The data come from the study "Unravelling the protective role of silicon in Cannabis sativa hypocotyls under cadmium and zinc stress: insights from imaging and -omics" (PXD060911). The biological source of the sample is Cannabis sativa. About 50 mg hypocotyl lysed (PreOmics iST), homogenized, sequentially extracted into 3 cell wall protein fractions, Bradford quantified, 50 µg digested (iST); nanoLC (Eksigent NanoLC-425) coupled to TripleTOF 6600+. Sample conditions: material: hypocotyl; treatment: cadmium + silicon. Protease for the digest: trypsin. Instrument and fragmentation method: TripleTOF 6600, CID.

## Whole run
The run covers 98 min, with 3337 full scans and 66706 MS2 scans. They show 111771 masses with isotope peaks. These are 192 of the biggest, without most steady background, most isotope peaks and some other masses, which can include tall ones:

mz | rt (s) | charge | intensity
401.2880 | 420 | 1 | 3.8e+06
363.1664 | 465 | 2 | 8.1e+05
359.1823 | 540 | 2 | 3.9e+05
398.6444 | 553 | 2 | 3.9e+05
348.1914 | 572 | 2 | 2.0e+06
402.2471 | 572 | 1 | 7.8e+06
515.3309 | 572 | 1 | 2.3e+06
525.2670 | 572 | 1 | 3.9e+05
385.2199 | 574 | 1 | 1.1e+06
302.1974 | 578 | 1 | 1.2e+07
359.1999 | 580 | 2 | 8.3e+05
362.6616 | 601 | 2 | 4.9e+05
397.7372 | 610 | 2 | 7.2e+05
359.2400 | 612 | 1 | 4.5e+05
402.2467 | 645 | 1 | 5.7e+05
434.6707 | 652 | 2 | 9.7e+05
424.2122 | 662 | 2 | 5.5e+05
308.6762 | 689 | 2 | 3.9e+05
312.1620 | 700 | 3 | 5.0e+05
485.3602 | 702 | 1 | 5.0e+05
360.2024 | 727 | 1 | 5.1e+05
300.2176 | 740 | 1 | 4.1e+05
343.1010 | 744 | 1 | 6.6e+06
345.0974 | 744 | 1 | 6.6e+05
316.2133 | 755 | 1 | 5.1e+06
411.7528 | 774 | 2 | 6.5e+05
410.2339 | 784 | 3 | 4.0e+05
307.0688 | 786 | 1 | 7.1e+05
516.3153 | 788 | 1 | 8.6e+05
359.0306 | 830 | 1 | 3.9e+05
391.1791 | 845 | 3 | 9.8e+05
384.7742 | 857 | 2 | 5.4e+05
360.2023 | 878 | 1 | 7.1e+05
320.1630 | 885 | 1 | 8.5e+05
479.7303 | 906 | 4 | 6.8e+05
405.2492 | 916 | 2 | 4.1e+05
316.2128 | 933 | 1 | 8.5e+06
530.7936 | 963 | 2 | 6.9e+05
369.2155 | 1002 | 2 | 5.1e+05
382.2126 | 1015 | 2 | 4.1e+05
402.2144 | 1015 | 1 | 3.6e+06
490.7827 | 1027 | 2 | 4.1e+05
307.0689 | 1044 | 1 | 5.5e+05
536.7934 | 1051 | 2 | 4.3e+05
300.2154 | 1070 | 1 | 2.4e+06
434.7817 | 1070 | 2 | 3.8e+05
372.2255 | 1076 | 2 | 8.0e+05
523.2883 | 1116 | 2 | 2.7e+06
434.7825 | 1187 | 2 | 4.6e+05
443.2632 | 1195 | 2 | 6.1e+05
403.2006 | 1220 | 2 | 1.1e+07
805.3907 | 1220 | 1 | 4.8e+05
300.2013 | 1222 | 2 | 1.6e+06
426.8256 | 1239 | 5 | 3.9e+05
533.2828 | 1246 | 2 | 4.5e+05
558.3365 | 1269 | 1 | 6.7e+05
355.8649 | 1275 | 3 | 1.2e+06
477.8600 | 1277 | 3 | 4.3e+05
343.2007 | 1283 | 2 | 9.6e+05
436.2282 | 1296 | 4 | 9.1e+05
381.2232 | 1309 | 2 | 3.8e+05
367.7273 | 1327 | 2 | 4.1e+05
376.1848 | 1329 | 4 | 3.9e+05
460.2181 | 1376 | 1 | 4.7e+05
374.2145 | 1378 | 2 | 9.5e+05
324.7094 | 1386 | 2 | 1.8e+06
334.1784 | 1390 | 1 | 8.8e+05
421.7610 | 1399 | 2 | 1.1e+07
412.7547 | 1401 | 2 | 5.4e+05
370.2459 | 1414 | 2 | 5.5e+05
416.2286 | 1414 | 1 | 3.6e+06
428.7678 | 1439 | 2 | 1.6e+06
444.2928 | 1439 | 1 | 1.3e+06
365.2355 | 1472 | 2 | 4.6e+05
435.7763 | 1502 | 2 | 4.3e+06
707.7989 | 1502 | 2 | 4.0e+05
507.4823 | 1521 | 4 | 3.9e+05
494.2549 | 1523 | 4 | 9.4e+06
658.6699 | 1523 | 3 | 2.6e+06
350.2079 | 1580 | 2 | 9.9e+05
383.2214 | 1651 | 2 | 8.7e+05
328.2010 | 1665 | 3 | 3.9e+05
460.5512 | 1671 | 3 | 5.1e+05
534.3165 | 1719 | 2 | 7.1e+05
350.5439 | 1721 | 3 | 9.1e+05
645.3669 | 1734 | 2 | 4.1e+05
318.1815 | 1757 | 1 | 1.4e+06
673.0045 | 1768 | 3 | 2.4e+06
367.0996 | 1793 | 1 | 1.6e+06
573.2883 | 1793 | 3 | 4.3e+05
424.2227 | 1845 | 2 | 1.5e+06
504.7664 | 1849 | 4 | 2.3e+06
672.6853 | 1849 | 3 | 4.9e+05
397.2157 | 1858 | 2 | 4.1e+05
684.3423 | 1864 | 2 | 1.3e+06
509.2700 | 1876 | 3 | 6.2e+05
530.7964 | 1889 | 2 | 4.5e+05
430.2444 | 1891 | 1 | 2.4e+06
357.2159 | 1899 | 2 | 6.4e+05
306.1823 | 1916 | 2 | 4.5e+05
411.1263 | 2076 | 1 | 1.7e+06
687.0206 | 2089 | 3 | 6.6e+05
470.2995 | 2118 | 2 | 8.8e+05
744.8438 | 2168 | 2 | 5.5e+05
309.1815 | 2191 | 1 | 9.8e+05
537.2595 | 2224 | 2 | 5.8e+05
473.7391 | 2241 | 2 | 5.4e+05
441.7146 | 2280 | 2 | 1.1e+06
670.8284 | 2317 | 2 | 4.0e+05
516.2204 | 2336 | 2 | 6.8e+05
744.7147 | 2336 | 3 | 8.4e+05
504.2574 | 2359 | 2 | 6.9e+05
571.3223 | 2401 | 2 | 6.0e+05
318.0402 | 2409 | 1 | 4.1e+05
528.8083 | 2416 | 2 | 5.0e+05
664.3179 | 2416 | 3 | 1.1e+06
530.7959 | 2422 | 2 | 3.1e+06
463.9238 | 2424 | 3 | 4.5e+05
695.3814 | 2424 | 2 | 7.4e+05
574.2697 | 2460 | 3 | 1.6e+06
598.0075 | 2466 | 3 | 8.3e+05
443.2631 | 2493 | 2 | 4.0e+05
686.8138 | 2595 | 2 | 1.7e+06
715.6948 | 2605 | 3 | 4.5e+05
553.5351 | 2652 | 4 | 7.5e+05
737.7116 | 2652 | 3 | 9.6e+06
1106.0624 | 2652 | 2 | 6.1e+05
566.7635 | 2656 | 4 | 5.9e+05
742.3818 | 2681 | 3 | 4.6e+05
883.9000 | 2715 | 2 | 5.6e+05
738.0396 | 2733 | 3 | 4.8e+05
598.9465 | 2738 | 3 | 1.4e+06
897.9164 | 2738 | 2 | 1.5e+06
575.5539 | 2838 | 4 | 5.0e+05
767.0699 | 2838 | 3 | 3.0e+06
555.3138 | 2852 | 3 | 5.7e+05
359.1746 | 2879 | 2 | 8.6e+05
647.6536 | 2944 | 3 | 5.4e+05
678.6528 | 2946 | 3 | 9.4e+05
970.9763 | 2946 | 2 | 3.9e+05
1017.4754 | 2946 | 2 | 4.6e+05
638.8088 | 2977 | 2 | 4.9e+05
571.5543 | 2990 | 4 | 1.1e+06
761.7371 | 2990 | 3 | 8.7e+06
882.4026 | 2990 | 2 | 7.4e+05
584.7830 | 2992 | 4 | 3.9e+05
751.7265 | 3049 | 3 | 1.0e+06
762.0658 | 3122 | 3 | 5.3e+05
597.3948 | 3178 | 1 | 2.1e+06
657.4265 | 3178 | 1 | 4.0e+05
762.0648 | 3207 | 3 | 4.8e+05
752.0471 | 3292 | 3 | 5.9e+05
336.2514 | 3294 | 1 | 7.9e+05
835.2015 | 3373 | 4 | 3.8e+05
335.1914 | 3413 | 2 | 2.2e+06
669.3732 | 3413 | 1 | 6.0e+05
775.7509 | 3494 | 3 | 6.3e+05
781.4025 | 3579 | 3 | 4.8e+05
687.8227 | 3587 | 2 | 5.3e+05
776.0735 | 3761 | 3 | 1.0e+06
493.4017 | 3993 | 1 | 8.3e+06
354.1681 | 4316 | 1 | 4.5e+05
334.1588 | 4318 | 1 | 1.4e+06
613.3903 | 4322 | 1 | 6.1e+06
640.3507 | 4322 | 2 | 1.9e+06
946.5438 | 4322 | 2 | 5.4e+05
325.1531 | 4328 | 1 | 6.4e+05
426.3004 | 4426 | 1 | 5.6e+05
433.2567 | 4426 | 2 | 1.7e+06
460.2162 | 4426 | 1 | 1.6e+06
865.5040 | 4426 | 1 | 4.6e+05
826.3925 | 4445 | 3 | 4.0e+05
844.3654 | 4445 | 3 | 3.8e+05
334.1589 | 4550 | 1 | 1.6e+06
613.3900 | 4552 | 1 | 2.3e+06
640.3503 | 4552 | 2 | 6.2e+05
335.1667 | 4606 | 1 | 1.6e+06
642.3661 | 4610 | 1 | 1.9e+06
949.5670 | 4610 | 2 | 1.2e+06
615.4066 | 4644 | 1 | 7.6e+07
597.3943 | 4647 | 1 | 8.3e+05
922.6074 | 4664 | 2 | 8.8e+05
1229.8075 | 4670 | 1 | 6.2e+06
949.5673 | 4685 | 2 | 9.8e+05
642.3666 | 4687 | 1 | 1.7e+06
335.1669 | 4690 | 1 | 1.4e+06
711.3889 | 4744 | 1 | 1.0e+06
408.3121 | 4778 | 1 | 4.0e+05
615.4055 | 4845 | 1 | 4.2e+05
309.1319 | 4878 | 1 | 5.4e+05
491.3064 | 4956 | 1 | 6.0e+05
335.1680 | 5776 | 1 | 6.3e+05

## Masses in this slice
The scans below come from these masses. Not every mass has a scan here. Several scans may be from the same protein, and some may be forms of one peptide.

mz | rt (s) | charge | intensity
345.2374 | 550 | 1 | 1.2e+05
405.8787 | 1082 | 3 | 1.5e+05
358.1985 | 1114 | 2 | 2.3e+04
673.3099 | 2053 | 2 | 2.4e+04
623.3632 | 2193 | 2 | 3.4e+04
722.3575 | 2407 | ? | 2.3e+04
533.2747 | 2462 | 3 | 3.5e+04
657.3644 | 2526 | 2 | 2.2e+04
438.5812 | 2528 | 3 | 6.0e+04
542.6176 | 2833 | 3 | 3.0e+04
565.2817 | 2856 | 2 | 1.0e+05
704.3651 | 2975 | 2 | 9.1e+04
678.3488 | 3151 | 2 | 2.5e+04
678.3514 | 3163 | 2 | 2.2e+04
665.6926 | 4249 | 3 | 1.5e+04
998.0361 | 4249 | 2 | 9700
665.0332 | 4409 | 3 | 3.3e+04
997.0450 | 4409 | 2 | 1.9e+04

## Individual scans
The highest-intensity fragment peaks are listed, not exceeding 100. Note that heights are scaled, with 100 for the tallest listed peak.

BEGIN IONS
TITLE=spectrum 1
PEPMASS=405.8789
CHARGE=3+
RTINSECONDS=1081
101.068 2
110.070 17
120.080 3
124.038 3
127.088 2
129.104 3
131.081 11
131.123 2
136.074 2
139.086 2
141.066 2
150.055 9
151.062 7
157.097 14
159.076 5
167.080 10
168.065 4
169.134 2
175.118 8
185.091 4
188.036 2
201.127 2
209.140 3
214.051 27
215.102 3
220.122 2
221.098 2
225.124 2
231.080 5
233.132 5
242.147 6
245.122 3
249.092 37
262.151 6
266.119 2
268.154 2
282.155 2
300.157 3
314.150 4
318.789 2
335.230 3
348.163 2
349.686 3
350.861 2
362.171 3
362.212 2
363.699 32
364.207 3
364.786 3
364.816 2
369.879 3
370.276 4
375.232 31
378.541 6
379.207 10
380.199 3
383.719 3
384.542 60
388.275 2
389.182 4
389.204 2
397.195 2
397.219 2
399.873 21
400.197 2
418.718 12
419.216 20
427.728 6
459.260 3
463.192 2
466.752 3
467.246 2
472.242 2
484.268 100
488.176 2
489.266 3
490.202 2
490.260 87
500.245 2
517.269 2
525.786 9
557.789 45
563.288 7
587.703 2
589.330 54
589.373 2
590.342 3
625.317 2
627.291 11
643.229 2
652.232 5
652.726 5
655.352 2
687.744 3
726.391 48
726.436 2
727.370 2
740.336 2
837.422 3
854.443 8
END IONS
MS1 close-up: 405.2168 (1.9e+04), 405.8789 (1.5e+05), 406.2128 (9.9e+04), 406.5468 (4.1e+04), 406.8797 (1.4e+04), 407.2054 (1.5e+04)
Top candidate: TM[Oxidation]IQHVDLSR (0.99)
Peak labels:
484.268 → y8++
490.260 → y4
384.542 → parent-CH4SO+++
589.330 → y5
726.391 → y6
557.789 → y9++
249.092 → b2
363.699 → y6++
375.232 → y3
399.873 → parent-H2O+++
419.216 → y7-NH3++
110.070 → H immonium
418.718 → y7-H2O++
627.291 → b5
379.207 → int(IQH)
525.786 → y9-CH4SO++
854.443 → y7
175.118 → y1
427.728 → y7++
262.151 → y2
231.080 → b2-H2O
314.150 → b5++
185.091 → b2-CH4SO
389.182 → int(M[Oxidation]IQ)
362.171 → b3
837.422 → y7-NH3
215.102 → int(VD)
245.122 → y2-NH3
400.197 → parent-NH3+++
221.098 → a2

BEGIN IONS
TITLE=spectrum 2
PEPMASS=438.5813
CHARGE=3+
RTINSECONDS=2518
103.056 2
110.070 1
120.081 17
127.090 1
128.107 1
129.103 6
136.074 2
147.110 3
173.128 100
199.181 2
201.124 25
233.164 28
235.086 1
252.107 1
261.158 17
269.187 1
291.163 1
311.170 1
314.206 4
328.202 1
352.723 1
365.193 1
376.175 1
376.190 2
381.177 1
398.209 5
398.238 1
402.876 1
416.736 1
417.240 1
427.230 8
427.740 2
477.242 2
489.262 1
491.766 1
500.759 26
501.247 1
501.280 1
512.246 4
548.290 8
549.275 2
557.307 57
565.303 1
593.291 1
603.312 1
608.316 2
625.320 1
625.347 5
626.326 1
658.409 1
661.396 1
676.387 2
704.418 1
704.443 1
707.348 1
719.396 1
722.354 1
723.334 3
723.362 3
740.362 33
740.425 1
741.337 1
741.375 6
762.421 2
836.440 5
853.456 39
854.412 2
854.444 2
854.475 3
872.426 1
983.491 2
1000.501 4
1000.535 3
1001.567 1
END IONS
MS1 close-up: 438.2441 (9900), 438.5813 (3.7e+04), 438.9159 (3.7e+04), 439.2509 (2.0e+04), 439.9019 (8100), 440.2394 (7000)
Top candidate: SLIFLDLNHNK (0.99)
Peak labels:
173.128 → a2
557.307 → y9++
853.456 → y7
740.362 → y6
500.759 → y8++
201.124 → b2
261.158 → y2
120.081 → F immonium
427.230 → y7++
129.103 → y1-H2O
836.440 → y7-NH3
398.209 → y3
625.347 → y5
314.206 → b3
1000.535 → y8
147.110 → y1
723.334 → y6-NH3
376.190 → int(FLD)
608.316 → y5-NH3
983.491 → y8-NH3
491.766 → y8-H2O++
722.354 → y6-H2O
110.070 → H immonium
365.193 → int(LNH)

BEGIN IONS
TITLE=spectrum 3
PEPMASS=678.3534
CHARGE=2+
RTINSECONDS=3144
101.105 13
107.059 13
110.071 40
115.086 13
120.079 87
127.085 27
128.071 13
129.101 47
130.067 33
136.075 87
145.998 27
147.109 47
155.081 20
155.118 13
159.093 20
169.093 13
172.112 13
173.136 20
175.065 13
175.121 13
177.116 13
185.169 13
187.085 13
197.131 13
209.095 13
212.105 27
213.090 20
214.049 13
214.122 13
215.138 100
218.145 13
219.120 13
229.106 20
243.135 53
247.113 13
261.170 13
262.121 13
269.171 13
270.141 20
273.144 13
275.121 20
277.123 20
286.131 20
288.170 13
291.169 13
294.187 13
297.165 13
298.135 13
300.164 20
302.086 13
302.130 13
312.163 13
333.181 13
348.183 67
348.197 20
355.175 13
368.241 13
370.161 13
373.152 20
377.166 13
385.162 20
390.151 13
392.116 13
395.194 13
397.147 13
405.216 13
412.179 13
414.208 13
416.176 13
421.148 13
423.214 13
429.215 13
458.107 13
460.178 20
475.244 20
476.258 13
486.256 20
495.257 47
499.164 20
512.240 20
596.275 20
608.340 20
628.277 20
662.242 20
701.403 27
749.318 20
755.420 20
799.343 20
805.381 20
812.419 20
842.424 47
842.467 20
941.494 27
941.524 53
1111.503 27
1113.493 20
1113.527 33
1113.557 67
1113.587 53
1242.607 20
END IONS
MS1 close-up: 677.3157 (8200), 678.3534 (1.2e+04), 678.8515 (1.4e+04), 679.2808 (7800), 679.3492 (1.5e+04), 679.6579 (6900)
Top candidate: LEGDVSFLFGSGK (0.99)
Peak labels:
215.138 → a2
120.079 → F immonium
348.183 → y4
1113.557 → y11
243.135 → b2
941.524 → y9
129.101 → y1-H2O
495.257 → y5
842.424 → y8
608.340 → y6
755.420 → y7
1242.607 → y12
291.169 → y3
405.216 → int(LFGS)

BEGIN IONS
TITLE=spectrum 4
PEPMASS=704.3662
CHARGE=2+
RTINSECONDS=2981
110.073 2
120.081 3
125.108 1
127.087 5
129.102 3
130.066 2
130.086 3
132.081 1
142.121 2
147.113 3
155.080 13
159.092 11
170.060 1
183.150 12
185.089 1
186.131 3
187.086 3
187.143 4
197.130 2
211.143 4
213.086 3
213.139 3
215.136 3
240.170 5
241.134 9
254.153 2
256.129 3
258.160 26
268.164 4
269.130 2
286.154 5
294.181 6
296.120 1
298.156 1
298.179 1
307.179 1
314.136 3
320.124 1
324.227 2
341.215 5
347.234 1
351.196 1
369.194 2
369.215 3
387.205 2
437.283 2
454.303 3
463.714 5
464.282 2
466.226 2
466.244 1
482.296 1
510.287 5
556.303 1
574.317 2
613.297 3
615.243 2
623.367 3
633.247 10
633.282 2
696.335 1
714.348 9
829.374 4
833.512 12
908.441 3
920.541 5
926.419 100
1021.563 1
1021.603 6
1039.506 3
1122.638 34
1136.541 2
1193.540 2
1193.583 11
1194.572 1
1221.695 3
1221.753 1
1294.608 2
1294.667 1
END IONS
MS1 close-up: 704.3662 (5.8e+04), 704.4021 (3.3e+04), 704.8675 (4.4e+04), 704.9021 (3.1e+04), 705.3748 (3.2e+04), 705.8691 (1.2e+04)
Top candidate: LTGPIPDTFGDFK (0.99)
Peak labels:
926.419 → y8
155.080 → int(GP)
183.150 → int(PI-CO)
1193.583 → y11
633.247 → int(PDTFGD)
714.348 → y6
294.181 → y2
127.087 → int(GP-CO)
341.215 → a4
463.714 → y8++
187.143 → a2
829.374 → y7
268.164 → int(GPI)
211.143 → int(PI)
215.136 → b2
369.215 → b4
120.081 → F immonium
129.102 → y1-H2O
147.113 → y1
256.129 → int(TGP)
213.086 → int(PD)
613.297 → y5
454.303 → a5
314.136 → int(PDT)
130.086 → y1-NH3
1039.506 → y9
254.153 → b3-H2O
1136.541 → y10
464.282 → b5-H2O
197.130 → b2-H2O
466.226 → y4
1294.608 → y12
320.124 → int(FGD)
696.335 → y6-H2O
351.196 → b4-H2O
482.296 → b5
Probable second peptide in the scan: WVTTSPIIYSLK/2 at m/z 704.40, with b2 286.154, b3 387.205, y4 510.287, y7 833.512, y8 920.541, y10 1122.638

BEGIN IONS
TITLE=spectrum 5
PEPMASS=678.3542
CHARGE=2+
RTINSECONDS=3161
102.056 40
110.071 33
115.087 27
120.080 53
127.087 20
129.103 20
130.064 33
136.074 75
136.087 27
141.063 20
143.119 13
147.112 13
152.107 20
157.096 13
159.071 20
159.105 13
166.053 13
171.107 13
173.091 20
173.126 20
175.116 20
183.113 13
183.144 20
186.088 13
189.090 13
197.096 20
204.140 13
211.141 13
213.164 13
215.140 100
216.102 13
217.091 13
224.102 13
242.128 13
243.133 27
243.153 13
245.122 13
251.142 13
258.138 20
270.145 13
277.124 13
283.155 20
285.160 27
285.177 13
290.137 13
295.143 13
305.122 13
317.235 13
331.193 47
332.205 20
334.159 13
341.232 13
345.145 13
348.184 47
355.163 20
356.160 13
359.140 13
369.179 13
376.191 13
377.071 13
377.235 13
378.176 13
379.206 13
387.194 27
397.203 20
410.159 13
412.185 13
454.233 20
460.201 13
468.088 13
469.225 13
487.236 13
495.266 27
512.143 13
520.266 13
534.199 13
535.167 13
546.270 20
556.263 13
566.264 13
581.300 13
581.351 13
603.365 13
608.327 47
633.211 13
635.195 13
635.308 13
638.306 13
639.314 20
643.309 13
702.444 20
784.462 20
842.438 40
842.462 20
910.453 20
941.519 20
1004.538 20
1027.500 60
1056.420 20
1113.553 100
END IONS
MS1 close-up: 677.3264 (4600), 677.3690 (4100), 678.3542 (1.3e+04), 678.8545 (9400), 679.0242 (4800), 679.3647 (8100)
Same precursor as scan 3 and at about the same time. The peaks in common include that scan's b2, y4, y8 and y11.
Top candidate: LEGDVSFLFGSGK (0.90)
Peak labels:
215.140 → a2
1113.553 → y11
120.080 → F immonium
348.184 → y4
102.056 → E immonium
842.438 → y8
243.133 → b2
129.103 → y1-H2O
147.112 → y1

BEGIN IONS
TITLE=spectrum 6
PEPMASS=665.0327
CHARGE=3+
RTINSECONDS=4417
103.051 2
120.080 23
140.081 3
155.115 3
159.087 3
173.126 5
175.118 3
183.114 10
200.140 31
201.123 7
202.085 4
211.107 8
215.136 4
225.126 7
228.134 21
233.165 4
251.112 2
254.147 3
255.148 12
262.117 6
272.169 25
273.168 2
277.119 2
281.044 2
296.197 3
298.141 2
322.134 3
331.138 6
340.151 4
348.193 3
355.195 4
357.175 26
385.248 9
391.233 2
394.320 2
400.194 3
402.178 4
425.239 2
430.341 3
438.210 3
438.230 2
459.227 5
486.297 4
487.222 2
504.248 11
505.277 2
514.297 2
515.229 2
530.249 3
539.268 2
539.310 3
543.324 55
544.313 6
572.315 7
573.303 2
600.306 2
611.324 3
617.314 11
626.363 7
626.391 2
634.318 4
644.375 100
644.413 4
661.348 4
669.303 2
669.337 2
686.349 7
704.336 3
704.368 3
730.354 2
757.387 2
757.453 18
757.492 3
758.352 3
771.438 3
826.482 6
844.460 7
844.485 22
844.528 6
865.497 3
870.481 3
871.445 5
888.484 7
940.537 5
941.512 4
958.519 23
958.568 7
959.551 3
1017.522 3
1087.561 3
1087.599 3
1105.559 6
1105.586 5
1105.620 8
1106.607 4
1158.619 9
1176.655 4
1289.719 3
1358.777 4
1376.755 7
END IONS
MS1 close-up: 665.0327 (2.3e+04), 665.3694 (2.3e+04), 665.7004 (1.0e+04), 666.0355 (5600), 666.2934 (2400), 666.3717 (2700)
Top candidate: NLEFISLAFNSLTGTIPR (0.99)
Peak labels:
644.375 → y6
543.324 → y5
200.140 → a2
357.175 → b3
272.169 → y2
958.519 → y9
120.080 → F immonium
844.485 → y8
228.134 → b2
757.453 → y7
255.148 → y2-NH3
504.248 → b4
183.114 → int(IS-H2O)
385.248 → y3
1158.619 → y11-H2O
211.107 → b2-NH3
201.123 → int(IS)
888.484 → b8
626.363 → y6-H2O
686.349 → b6-H2O
1376.755 → y13
262.117 → int(FN)
826.482 → y8-H2O
173.126 → int(IS-CO)
871.445 → b8-NH3
940.537 → y9-H2O
1105.586 → y10
340.151 → b3-NH3
486.297 → y4
941.512 → y9-NH3
1176.655 → y11
175.118 → y1
348.193 → int(FIS)
704.368 → b6
870.481 → b8-H2O
1017.522 → b9-H2O
1087.599 → y10-H2O
1289.719 → y12
277.119 → int(EF)
487.222 → b4-NH3
600.306 → b5-NH3

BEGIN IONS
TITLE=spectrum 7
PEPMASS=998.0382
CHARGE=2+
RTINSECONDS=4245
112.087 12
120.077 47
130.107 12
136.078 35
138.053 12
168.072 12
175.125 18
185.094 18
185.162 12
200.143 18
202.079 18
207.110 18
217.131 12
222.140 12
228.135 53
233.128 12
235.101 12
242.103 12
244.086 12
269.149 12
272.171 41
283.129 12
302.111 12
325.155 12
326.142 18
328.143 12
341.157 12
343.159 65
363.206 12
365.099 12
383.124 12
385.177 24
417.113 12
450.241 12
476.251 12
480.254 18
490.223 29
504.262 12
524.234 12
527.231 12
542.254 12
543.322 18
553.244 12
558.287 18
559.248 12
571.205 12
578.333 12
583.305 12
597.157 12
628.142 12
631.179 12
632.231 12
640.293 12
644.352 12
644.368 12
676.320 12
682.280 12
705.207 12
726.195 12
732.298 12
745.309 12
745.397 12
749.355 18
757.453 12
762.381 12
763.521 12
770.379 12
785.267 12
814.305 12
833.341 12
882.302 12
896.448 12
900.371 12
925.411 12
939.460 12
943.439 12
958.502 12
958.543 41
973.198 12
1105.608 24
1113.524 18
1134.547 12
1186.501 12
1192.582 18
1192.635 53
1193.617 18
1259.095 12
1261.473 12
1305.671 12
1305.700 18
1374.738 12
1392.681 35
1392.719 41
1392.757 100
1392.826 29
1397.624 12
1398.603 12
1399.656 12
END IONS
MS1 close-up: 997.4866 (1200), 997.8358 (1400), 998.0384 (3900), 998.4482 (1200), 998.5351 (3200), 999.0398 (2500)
Top candidate: NLDFISLSFNSLTGTIPR (0.99)
Peak labels:
1392.757 → y13
343.159 → b3
228.135 → b2
1192.635 → y11
272.171 → y2
958.543 → y9
490.223 → b4
1105.608 → y10
200.143 → a2
543.322 → y5
1305.700 → y12
112.087 → R-NH3 immonium
325.155 → b3-H2O
644.352 → y12-H2O++
644.368 → y6
757.453 → y7
1134.547 → b10-NH3
1374.738 → y13-H2O

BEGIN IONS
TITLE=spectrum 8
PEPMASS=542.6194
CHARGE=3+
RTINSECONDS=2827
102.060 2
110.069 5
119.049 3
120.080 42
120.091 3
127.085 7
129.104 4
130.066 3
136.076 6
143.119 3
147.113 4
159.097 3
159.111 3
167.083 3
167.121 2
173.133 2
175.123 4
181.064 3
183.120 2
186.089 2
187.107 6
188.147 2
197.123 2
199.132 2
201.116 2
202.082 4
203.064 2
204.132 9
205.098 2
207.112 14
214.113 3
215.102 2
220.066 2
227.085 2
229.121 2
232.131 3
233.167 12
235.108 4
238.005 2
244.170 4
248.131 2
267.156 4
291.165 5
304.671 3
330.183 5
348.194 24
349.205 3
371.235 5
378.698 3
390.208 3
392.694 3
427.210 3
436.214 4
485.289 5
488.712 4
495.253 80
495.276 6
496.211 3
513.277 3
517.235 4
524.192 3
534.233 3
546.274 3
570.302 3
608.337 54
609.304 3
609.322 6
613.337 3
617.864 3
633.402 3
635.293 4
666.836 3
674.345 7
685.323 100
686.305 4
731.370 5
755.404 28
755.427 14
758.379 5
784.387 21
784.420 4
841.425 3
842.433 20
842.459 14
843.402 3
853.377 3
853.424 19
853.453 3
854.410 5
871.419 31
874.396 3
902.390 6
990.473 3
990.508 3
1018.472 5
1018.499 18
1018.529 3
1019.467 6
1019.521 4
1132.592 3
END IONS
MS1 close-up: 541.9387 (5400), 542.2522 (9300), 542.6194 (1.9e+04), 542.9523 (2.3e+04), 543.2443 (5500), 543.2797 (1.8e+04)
Compared with scan 5, this peptide measures about 270.14 Da heavier. Recurring here: that scan's y1 and y8. Moved by the same mass: that scan's b2 to 513.277 (b4 here).
Top candidate: NRLEGDVSFLFGSGK (0.99)
Peak labels:
685.323 → b6
495.253 → y5
608.337 → y6
120.080 → F immonium
871.419 → b8
755.404 → y7
348.194 → y4
784.387 → b7
842.433 → y8
853.424 → b8-H2O
1018.499 → b9
207.112 → int(SF-CO)
204.132 → y2
136.076 → b2++
187.107 → y2-NH3
495.276 → b4-H2O
291.165 → y3
330.183 → y4-H2O
731.370 → b14-H2O++
854.410 → b8-NH3
147.113 → y1
202.082 → int(GSG)
235.108 → int(SF)
436.214 → b8++
304.671 → y6++
392.694 → b7++
427.210 → b8-H2O++
513.277 → b4
570.302 → b5
205.098 → int(FG)
215.102 → int(DV)
248.131 → y5++

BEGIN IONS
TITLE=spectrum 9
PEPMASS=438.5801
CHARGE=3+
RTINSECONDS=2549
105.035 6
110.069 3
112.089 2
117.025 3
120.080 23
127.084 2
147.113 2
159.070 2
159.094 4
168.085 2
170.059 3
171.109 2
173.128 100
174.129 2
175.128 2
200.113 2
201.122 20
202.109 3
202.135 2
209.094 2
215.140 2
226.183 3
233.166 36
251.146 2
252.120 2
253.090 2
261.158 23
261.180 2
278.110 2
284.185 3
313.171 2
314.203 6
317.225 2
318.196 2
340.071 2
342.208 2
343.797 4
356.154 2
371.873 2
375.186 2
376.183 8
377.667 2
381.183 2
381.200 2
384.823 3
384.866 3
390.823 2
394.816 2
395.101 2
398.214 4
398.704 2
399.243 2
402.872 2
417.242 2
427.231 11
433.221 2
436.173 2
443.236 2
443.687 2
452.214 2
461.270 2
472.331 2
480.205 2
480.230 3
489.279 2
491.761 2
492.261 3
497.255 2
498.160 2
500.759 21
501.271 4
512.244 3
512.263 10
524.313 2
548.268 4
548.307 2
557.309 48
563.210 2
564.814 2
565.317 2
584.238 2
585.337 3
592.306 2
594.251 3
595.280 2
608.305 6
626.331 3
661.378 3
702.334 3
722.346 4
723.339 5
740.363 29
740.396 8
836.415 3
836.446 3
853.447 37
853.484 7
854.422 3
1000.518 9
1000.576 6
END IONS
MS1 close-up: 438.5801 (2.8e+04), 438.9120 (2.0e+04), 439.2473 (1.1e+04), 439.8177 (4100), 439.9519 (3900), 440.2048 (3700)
The same precursor as scan 2. Shared peaks include that scan's y2, y3, y6, y7, y7++, y8, y8++ and y9++.
Top candidate: SLIFLDLNHNK (0.99)
Peak labels:
173.128 → a2
557.309 → y9++
853.447 → y7
740.363 → y6
261.158 → y2
120.080 → F immonium
500.759 → y8++
201.122 → b2
427.231 → y7++
512.263 → y4
1000.518 → y8
376.183 → int(FLD)
314.203 → b3
608.305 → y5-NH3
723.339 → y6-NH3
398.214 → y3
722.346 → y6-H2O
836.415 → y7-NH3
110.069 → H immonium
147.113 → y1
174.129 → a2 M+1
313.171 → y5++
371.873 → y9+++
381.183 → y3-NH3
461.270 → b4
491.761 → y8-H2O++
548.307 → y9-H2O++

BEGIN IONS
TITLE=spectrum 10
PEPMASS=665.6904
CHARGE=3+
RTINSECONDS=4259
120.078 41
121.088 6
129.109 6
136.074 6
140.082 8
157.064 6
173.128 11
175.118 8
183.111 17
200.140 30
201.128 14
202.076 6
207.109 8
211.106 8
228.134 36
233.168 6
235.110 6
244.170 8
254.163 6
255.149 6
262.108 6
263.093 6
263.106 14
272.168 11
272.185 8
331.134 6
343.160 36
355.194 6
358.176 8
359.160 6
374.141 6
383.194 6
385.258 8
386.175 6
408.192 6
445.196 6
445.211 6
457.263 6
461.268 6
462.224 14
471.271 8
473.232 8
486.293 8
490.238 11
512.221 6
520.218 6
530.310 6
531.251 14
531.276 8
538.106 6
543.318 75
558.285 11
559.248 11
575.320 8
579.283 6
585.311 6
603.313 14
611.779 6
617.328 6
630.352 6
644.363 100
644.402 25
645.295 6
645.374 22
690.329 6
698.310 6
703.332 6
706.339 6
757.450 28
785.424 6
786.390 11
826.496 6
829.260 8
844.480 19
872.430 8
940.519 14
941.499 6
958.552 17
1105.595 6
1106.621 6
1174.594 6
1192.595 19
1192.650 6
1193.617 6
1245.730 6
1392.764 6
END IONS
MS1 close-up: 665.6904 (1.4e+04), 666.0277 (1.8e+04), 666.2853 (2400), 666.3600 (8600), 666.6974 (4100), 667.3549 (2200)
The same neutral mass as scan 7, in a different charge state and at about the same time. Recurring here: that scan's b3, y2, y5, y6, y7, y10, y11 and y13.
Top candidate: NLDFISLSFNSLTGTIPR (0.99)
Peak labels:
644.363 → y6
543.318 → y5
120.078 → F immonium
228.134 → b2
343.160 → b3
200.140 → a2
757.450 → y7
844.480 → y8
603.313 → b5
940.519 → y9-H2O
272.168 → y2
490.238 → b4
786.390 → b7-NH3
175.118 → y1
211.106 → b2-NH3
385.258 → y3
575.320 → a5
254.163 → y2-H2O
255.149 → y2-NH3
585.311 → b5-H2O
785.424 → b7-H2O
941.499 → y9-NH3
1105.595 → y10
1192.650 → y11
1392.764 → y13

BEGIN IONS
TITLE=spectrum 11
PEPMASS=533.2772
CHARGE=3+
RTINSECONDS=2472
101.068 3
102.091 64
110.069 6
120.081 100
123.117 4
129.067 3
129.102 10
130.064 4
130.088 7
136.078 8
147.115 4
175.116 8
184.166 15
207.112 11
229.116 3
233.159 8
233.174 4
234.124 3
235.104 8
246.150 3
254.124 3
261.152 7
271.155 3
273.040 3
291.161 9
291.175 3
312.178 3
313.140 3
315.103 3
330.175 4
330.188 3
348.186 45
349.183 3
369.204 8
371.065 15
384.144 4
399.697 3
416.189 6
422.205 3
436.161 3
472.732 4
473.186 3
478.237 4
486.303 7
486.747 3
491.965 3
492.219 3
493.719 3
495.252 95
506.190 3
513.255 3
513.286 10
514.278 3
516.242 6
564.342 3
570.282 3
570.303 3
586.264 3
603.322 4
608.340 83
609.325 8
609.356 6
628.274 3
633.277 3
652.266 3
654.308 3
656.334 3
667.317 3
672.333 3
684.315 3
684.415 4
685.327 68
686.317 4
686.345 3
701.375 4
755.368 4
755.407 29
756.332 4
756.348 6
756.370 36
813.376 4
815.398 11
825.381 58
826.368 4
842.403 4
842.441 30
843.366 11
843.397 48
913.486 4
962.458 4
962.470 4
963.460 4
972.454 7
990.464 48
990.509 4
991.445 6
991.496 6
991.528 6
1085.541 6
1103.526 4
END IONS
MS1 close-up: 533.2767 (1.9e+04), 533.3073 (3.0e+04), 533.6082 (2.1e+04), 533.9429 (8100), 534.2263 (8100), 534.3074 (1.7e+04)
Top candidate: NRLEGDASFLFGSGK (0.99)
Peak labels:
120.081 → F immonium
495.252 → y5
608.340 → y6
685.327 → b6
825.381 → b8-H2O
843.397 → b8
990.464 → b9
348.186 → y4
756.370 → b7
842.441 → y8
755.407 → y7
815.398 → a8
129.102 → y1-H2O
513.286 → b4
291.161 → y3
136.078 → b2++
369.204 → y7-H2O++
130.088 → y1-NH3
972.454 → b9-H2O
1085.541 → y11
147.115 → y1
330.175 → y4-H2O
478.237 → y5-NH3
826.368 → b8-NH3
913.486 → y9
962.470 → a9
254.124 → b2-NH3
271.155 → b2
422.205 → b8++
570.303 → b5
667.317 → b6-H2O

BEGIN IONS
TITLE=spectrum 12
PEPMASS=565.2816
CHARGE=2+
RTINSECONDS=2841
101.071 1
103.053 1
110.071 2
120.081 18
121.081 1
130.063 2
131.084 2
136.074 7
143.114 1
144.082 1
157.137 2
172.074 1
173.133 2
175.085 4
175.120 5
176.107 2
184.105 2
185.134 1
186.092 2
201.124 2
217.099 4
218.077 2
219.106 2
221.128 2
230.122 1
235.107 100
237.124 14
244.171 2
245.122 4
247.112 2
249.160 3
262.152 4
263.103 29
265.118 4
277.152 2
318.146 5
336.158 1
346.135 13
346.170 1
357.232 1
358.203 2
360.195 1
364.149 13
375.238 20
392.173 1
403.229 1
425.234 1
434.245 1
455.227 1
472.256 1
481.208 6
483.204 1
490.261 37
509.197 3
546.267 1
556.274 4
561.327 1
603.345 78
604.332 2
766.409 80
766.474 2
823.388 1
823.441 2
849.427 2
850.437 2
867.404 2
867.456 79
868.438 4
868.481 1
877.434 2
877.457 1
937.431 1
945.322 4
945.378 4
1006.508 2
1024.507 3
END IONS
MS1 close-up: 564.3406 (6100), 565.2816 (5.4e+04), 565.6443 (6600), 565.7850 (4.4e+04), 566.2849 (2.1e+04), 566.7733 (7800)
Top candidate: DFTYIDLSR (0.99)
Peak labels:
235.107 → a2
766.409 → y6
867.456 → y7
603.345 → y5
490.261 → y4
263.103 → b2
375.238 → y3
120.081 → F immonium
237.124 → y4-NH3++
364.149 → b3
346.135 → b3-H2O
136.074 → Y immonium
175.120 → y1
262.152 → y2
265.118 → int(TY)
556.274 → parent-H2O++
245.122 → y2-NH3
509.197 → b4-H2O
249.160 → int(YI-CO)
201.124 → int(LS)
277.152 → int(YI)
850.437 → y7-NH3
336.158 → a3
472.256 → y4-H2O
937.431 → b8-H2O

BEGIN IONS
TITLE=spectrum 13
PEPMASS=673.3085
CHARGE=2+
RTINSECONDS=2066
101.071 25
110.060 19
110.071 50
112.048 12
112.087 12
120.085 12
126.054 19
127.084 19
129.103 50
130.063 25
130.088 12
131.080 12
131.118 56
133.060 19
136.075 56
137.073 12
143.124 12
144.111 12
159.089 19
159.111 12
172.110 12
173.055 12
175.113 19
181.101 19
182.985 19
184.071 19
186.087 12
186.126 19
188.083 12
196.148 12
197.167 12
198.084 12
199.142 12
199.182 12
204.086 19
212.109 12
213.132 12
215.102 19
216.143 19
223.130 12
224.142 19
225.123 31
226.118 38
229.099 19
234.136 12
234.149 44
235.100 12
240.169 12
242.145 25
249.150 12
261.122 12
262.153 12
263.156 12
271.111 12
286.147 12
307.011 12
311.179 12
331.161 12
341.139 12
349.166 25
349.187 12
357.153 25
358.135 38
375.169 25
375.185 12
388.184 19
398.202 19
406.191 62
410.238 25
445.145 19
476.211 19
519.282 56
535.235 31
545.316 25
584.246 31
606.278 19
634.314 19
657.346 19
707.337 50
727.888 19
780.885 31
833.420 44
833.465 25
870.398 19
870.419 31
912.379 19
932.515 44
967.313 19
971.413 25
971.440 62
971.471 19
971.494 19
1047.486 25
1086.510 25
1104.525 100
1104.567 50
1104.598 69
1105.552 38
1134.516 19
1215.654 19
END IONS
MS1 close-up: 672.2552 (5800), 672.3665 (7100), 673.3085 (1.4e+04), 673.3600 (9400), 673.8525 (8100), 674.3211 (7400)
Top candidate: NPYTYTAWDSK (0.99)
Peak labels:
971.440 → y8
136.075 → Y immonium
129.103 → y1-H2O
707.337 → y6
234.149 → y2
358.135 → b3-NH3
349.166 → y3
357.153 → b3-H2O
375.169 → b3
476.211 → b4
606.278 → y5
870.398 → y7
1134.516 → y9
130.088 → y1-NH3
331.161 → y3-H2O

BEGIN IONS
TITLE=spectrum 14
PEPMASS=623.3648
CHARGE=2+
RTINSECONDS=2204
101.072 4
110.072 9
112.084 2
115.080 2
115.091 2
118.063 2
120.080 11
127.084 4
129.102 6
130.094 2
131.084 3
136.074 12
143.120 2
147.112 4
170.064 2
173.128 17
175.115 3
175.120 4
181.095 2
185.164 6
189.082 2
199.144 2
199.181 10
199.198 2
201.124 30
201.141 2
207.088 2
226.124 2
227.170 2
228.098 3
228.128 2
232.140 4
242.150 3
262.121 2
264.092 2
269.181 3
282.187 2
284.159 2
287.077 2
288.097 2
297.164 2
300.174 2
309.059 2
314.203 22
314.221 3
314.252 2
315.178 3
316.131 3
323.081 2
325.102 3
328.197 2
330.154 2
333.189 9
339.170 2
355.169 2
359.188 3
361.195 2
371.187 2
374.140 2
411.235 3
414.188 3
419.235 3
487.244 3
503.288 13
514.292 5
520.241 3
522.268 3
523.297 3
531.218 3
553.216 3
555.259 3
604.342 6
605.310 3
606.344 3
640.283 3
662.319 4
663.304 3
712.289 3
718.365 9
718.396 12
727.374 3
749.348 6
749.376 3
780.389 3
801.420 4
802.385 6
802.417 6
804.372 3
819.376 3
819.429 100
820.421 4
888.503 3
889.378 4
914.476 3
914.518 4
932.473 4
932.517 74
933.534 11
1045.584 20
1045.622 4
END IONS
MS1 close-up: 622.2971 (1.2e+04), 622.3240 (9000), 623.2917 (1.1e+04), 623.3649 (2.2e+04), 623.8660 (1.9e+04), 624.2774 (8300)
Top candidate: SLIITNTGLTGR (0.99)
Peak labels:
819.429 → y8
932.517 → y9
201.124 → b2
314.203 → b3
1045.584 → y10
173.128 → a2
503.288 → y5
718.396 → y7
333.189 → y3
604.342 → y6
802.417 → y8-NH3
514.292 → y10-H2O++
175.120 → y1
232.140 → y2
801.420 → y8-H2O
914.518 → y9-H2O
315.178 → y3-H2O
523.297 → y10++

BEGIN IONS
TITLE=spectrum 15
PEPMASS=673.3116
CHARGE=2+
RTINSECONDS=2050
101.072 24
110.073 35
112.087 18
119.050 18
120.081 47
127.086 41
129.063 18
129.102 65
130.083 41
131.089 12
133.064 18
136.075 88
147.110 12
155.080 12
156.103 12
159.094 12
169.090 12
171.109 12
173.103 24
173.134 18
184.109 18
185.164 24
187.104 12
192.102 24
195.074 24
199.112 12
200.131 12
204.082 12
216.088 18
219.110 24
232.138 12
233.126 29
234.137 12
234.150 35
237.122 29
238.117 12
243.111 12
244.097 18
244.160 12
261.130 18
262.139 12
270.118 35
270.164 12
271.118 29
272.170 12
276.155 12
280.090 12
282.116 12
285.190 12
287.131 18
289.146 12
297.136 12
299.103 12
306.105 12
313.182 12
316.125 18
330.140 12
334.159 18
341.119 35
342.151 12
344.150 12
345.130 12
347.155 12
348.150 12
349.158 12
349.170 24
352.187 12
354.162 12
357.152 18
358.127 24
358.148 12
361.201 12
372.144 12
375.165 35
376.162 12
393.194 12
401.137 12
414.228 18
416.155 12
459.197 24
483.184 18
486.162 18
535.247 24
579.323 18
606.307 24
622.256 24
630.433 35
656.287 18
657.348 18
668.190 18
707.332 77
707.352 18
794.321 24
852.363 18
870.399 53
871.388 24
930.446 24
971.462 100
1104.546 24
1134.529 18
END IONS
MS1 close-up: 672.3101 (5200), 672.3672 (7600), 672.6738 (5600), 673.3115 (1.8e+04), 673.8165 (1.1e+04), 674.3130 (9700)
The same precursor as scan 13 and at about the same time. Shared peaks include that scan's b3, y3, y6, y7, y8 and y9.
Top candidate: NPYTYTAWDSK (0.98)
Peak labels:
971.462 → y8
136.075 → Y immonium
707.332 → y6
129.102 → y1-H2O
870.399 → y7
375.165 → b3
195.074 → b2-NH3
349.170 → y3
535.247 → y4
622.256 → b5-NH3
794.321 → b7-NH3
184.109 → a2
357.152 → b3-H2O
1134.529 → y9
147.110 → y1
159.094 → W immonium

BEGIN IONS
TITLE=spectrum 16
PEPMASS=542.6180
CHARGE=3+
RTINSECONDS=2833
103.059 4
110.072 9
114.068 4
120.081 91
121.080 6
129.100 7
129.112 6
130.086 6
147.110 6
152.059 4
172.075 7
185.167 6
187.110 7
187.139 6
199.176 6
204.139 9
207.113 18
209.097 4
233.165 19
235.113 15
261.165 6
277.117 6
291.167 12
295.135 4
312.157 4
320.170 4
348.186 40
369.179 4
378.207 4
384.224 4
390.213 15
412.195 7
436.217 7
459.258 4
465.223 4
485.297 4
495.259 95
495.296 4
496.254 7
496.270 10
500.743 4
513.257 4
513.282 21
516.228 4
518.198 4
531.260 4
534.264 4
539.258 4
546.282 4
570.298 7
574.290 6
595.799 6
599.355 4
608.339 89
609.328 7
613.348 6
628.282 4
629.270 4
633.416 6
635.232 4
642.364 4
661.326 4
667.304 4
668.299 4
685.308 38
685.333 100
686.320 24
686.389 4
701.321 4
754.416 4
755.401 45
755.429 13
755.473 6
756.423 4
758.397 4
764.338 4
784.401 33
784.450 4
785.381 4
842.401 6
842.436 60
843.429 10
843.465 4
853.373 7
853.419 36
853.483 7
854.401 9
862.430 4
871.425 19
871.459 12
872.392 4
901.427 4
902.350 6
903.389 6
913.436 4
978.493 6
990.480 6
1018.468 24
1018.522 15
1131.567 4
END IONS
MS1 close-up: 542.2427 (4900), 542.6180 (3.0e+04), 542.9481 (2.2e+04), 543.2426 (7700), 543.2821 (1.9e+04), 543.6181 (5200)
The same precursor as scan 8 and at about the same time. The peaks in common include that scan's b8, b8++, y3, y4, y5, y6, y7 and y8.
Top candidate: NRLEGDVSFLFGSGK (0.99)
Peak labels:
685.333 → b6
495.259 → y5
120.081 → F immonium
608.339 → y6
842.436 → y8
755.401 → y7
348.186 → y4
853.419 → b8-H2O
784.401 → b7
513.282 → b4
871.425 → b8
291.167 → y3
843.429 → a8
854.401 → b8-NH3
187.110 → y2-NH3
436.217 → b8++
496.254 → b4-NH3
570.298 → b5
129.112 → R immonium
130.086 → y1-NH3
378.207 → y7++
500.743 → b9-H2O++
667.304 → b6-H2O
668.299 → b6-NH3
1131.567 → b10

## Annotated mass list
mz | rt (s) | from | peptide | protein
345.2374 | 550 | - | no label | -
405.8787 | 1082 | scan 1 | TM[Oxidation]IQHVDLSR | Leucine-rich repeat-containing N-terminal plant-type domain-containing protein (A0A803QP82)
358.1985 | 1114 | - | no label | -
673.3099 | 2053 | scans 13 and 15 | NPYTYTAWDSK | Leucine-rich repeat-containing N-terminal plant-type domain-containing protein (A0A803QP82)
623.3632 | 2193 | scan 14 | SLIITNTGLTGR | a variant or close relative of Leucine-rich repeat-containing N-terminal plant-type domain-containing protein (A0A803QP82)
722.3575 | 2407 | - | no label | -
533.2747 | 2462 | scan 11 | NRLEGDASFLFGSGK | a variant or close relative of Leucine-rich repeat-containing N-terminal plant-type domain-containing protein (A0A803QP82)
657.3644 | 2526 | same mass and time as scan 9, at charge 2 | SLIFLDLNHNK | a variant or close relative of Leucine-rich repeat-containing N-terminal plant-type domain-containing protein (A0A803QP82)
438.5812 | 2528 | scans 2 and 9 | SLIFLDLNHNK | a variant or close relative of Leucine-rich repeat-containing N-terminal plant-type domain-containing protein (A0A803QP82)
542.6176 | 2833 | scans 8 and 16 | NRLEGDVSFLFGSGK | Leucine-rich repeat-containing N-terminal plant-type domain-containing protein (A0A803QP82)
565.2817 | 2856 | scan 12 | DFTYIDLSR | Leucine-rich repeat-containing N-terminal plant-type domain-containing protein (A0A803QP82)
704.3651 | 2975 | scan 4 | LTGPIPDTFGDFK | Leucine-rich repeat-containing N-terminal plant-type domain-containing protein (A0A803QP82)
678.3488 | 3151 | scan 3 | LEGDVSFLFGSGK | Leucine-rich repeat-containing N-terminal plant-type domain-containing protein (A0A803QP82)
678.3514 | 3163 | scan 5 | LEGDVSFLFGSGK | Leucine-rich repeat-containing N-terminal plant-type domain-containing protein (A0A803QP82)
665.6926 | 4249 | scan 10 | NLDFISLSFNSLTGTIPR | a variant or close relative of Leucine-rich repeat-containing N-terminal plant-type domain-containing protein (A0A803QP82)
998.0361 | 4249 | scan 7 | NLDFISLSFNSLTGTIPR | a variant or close relative of Leucine-rich repeat-containing N-terminal plant-type domain-containing protein (A0A803QP82)
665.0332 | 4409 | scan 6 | NLEFISLAFNSLTGTIPR | Leucine-rich repeat-containing N-terminal plant-type domain-containing protein (A0A803QP82)
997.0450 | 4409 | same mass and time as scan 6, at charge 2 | NLEFISLAFNSLTGTIPR | Leucine-rich repeat-containing N-terminal plant-type domain-containing protein (A0A803QP82)

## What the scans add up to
- Scans 1, 2, 3, 4, 5, 6, 7, 8, 9, 10, 11, 12, 13, 14, 15 and 16: 11 peptides of Leucine-rich repeat-containing N-terminal plant-type domain-containing protein (LOC115699588, A0A803QP82) or of its close relatives.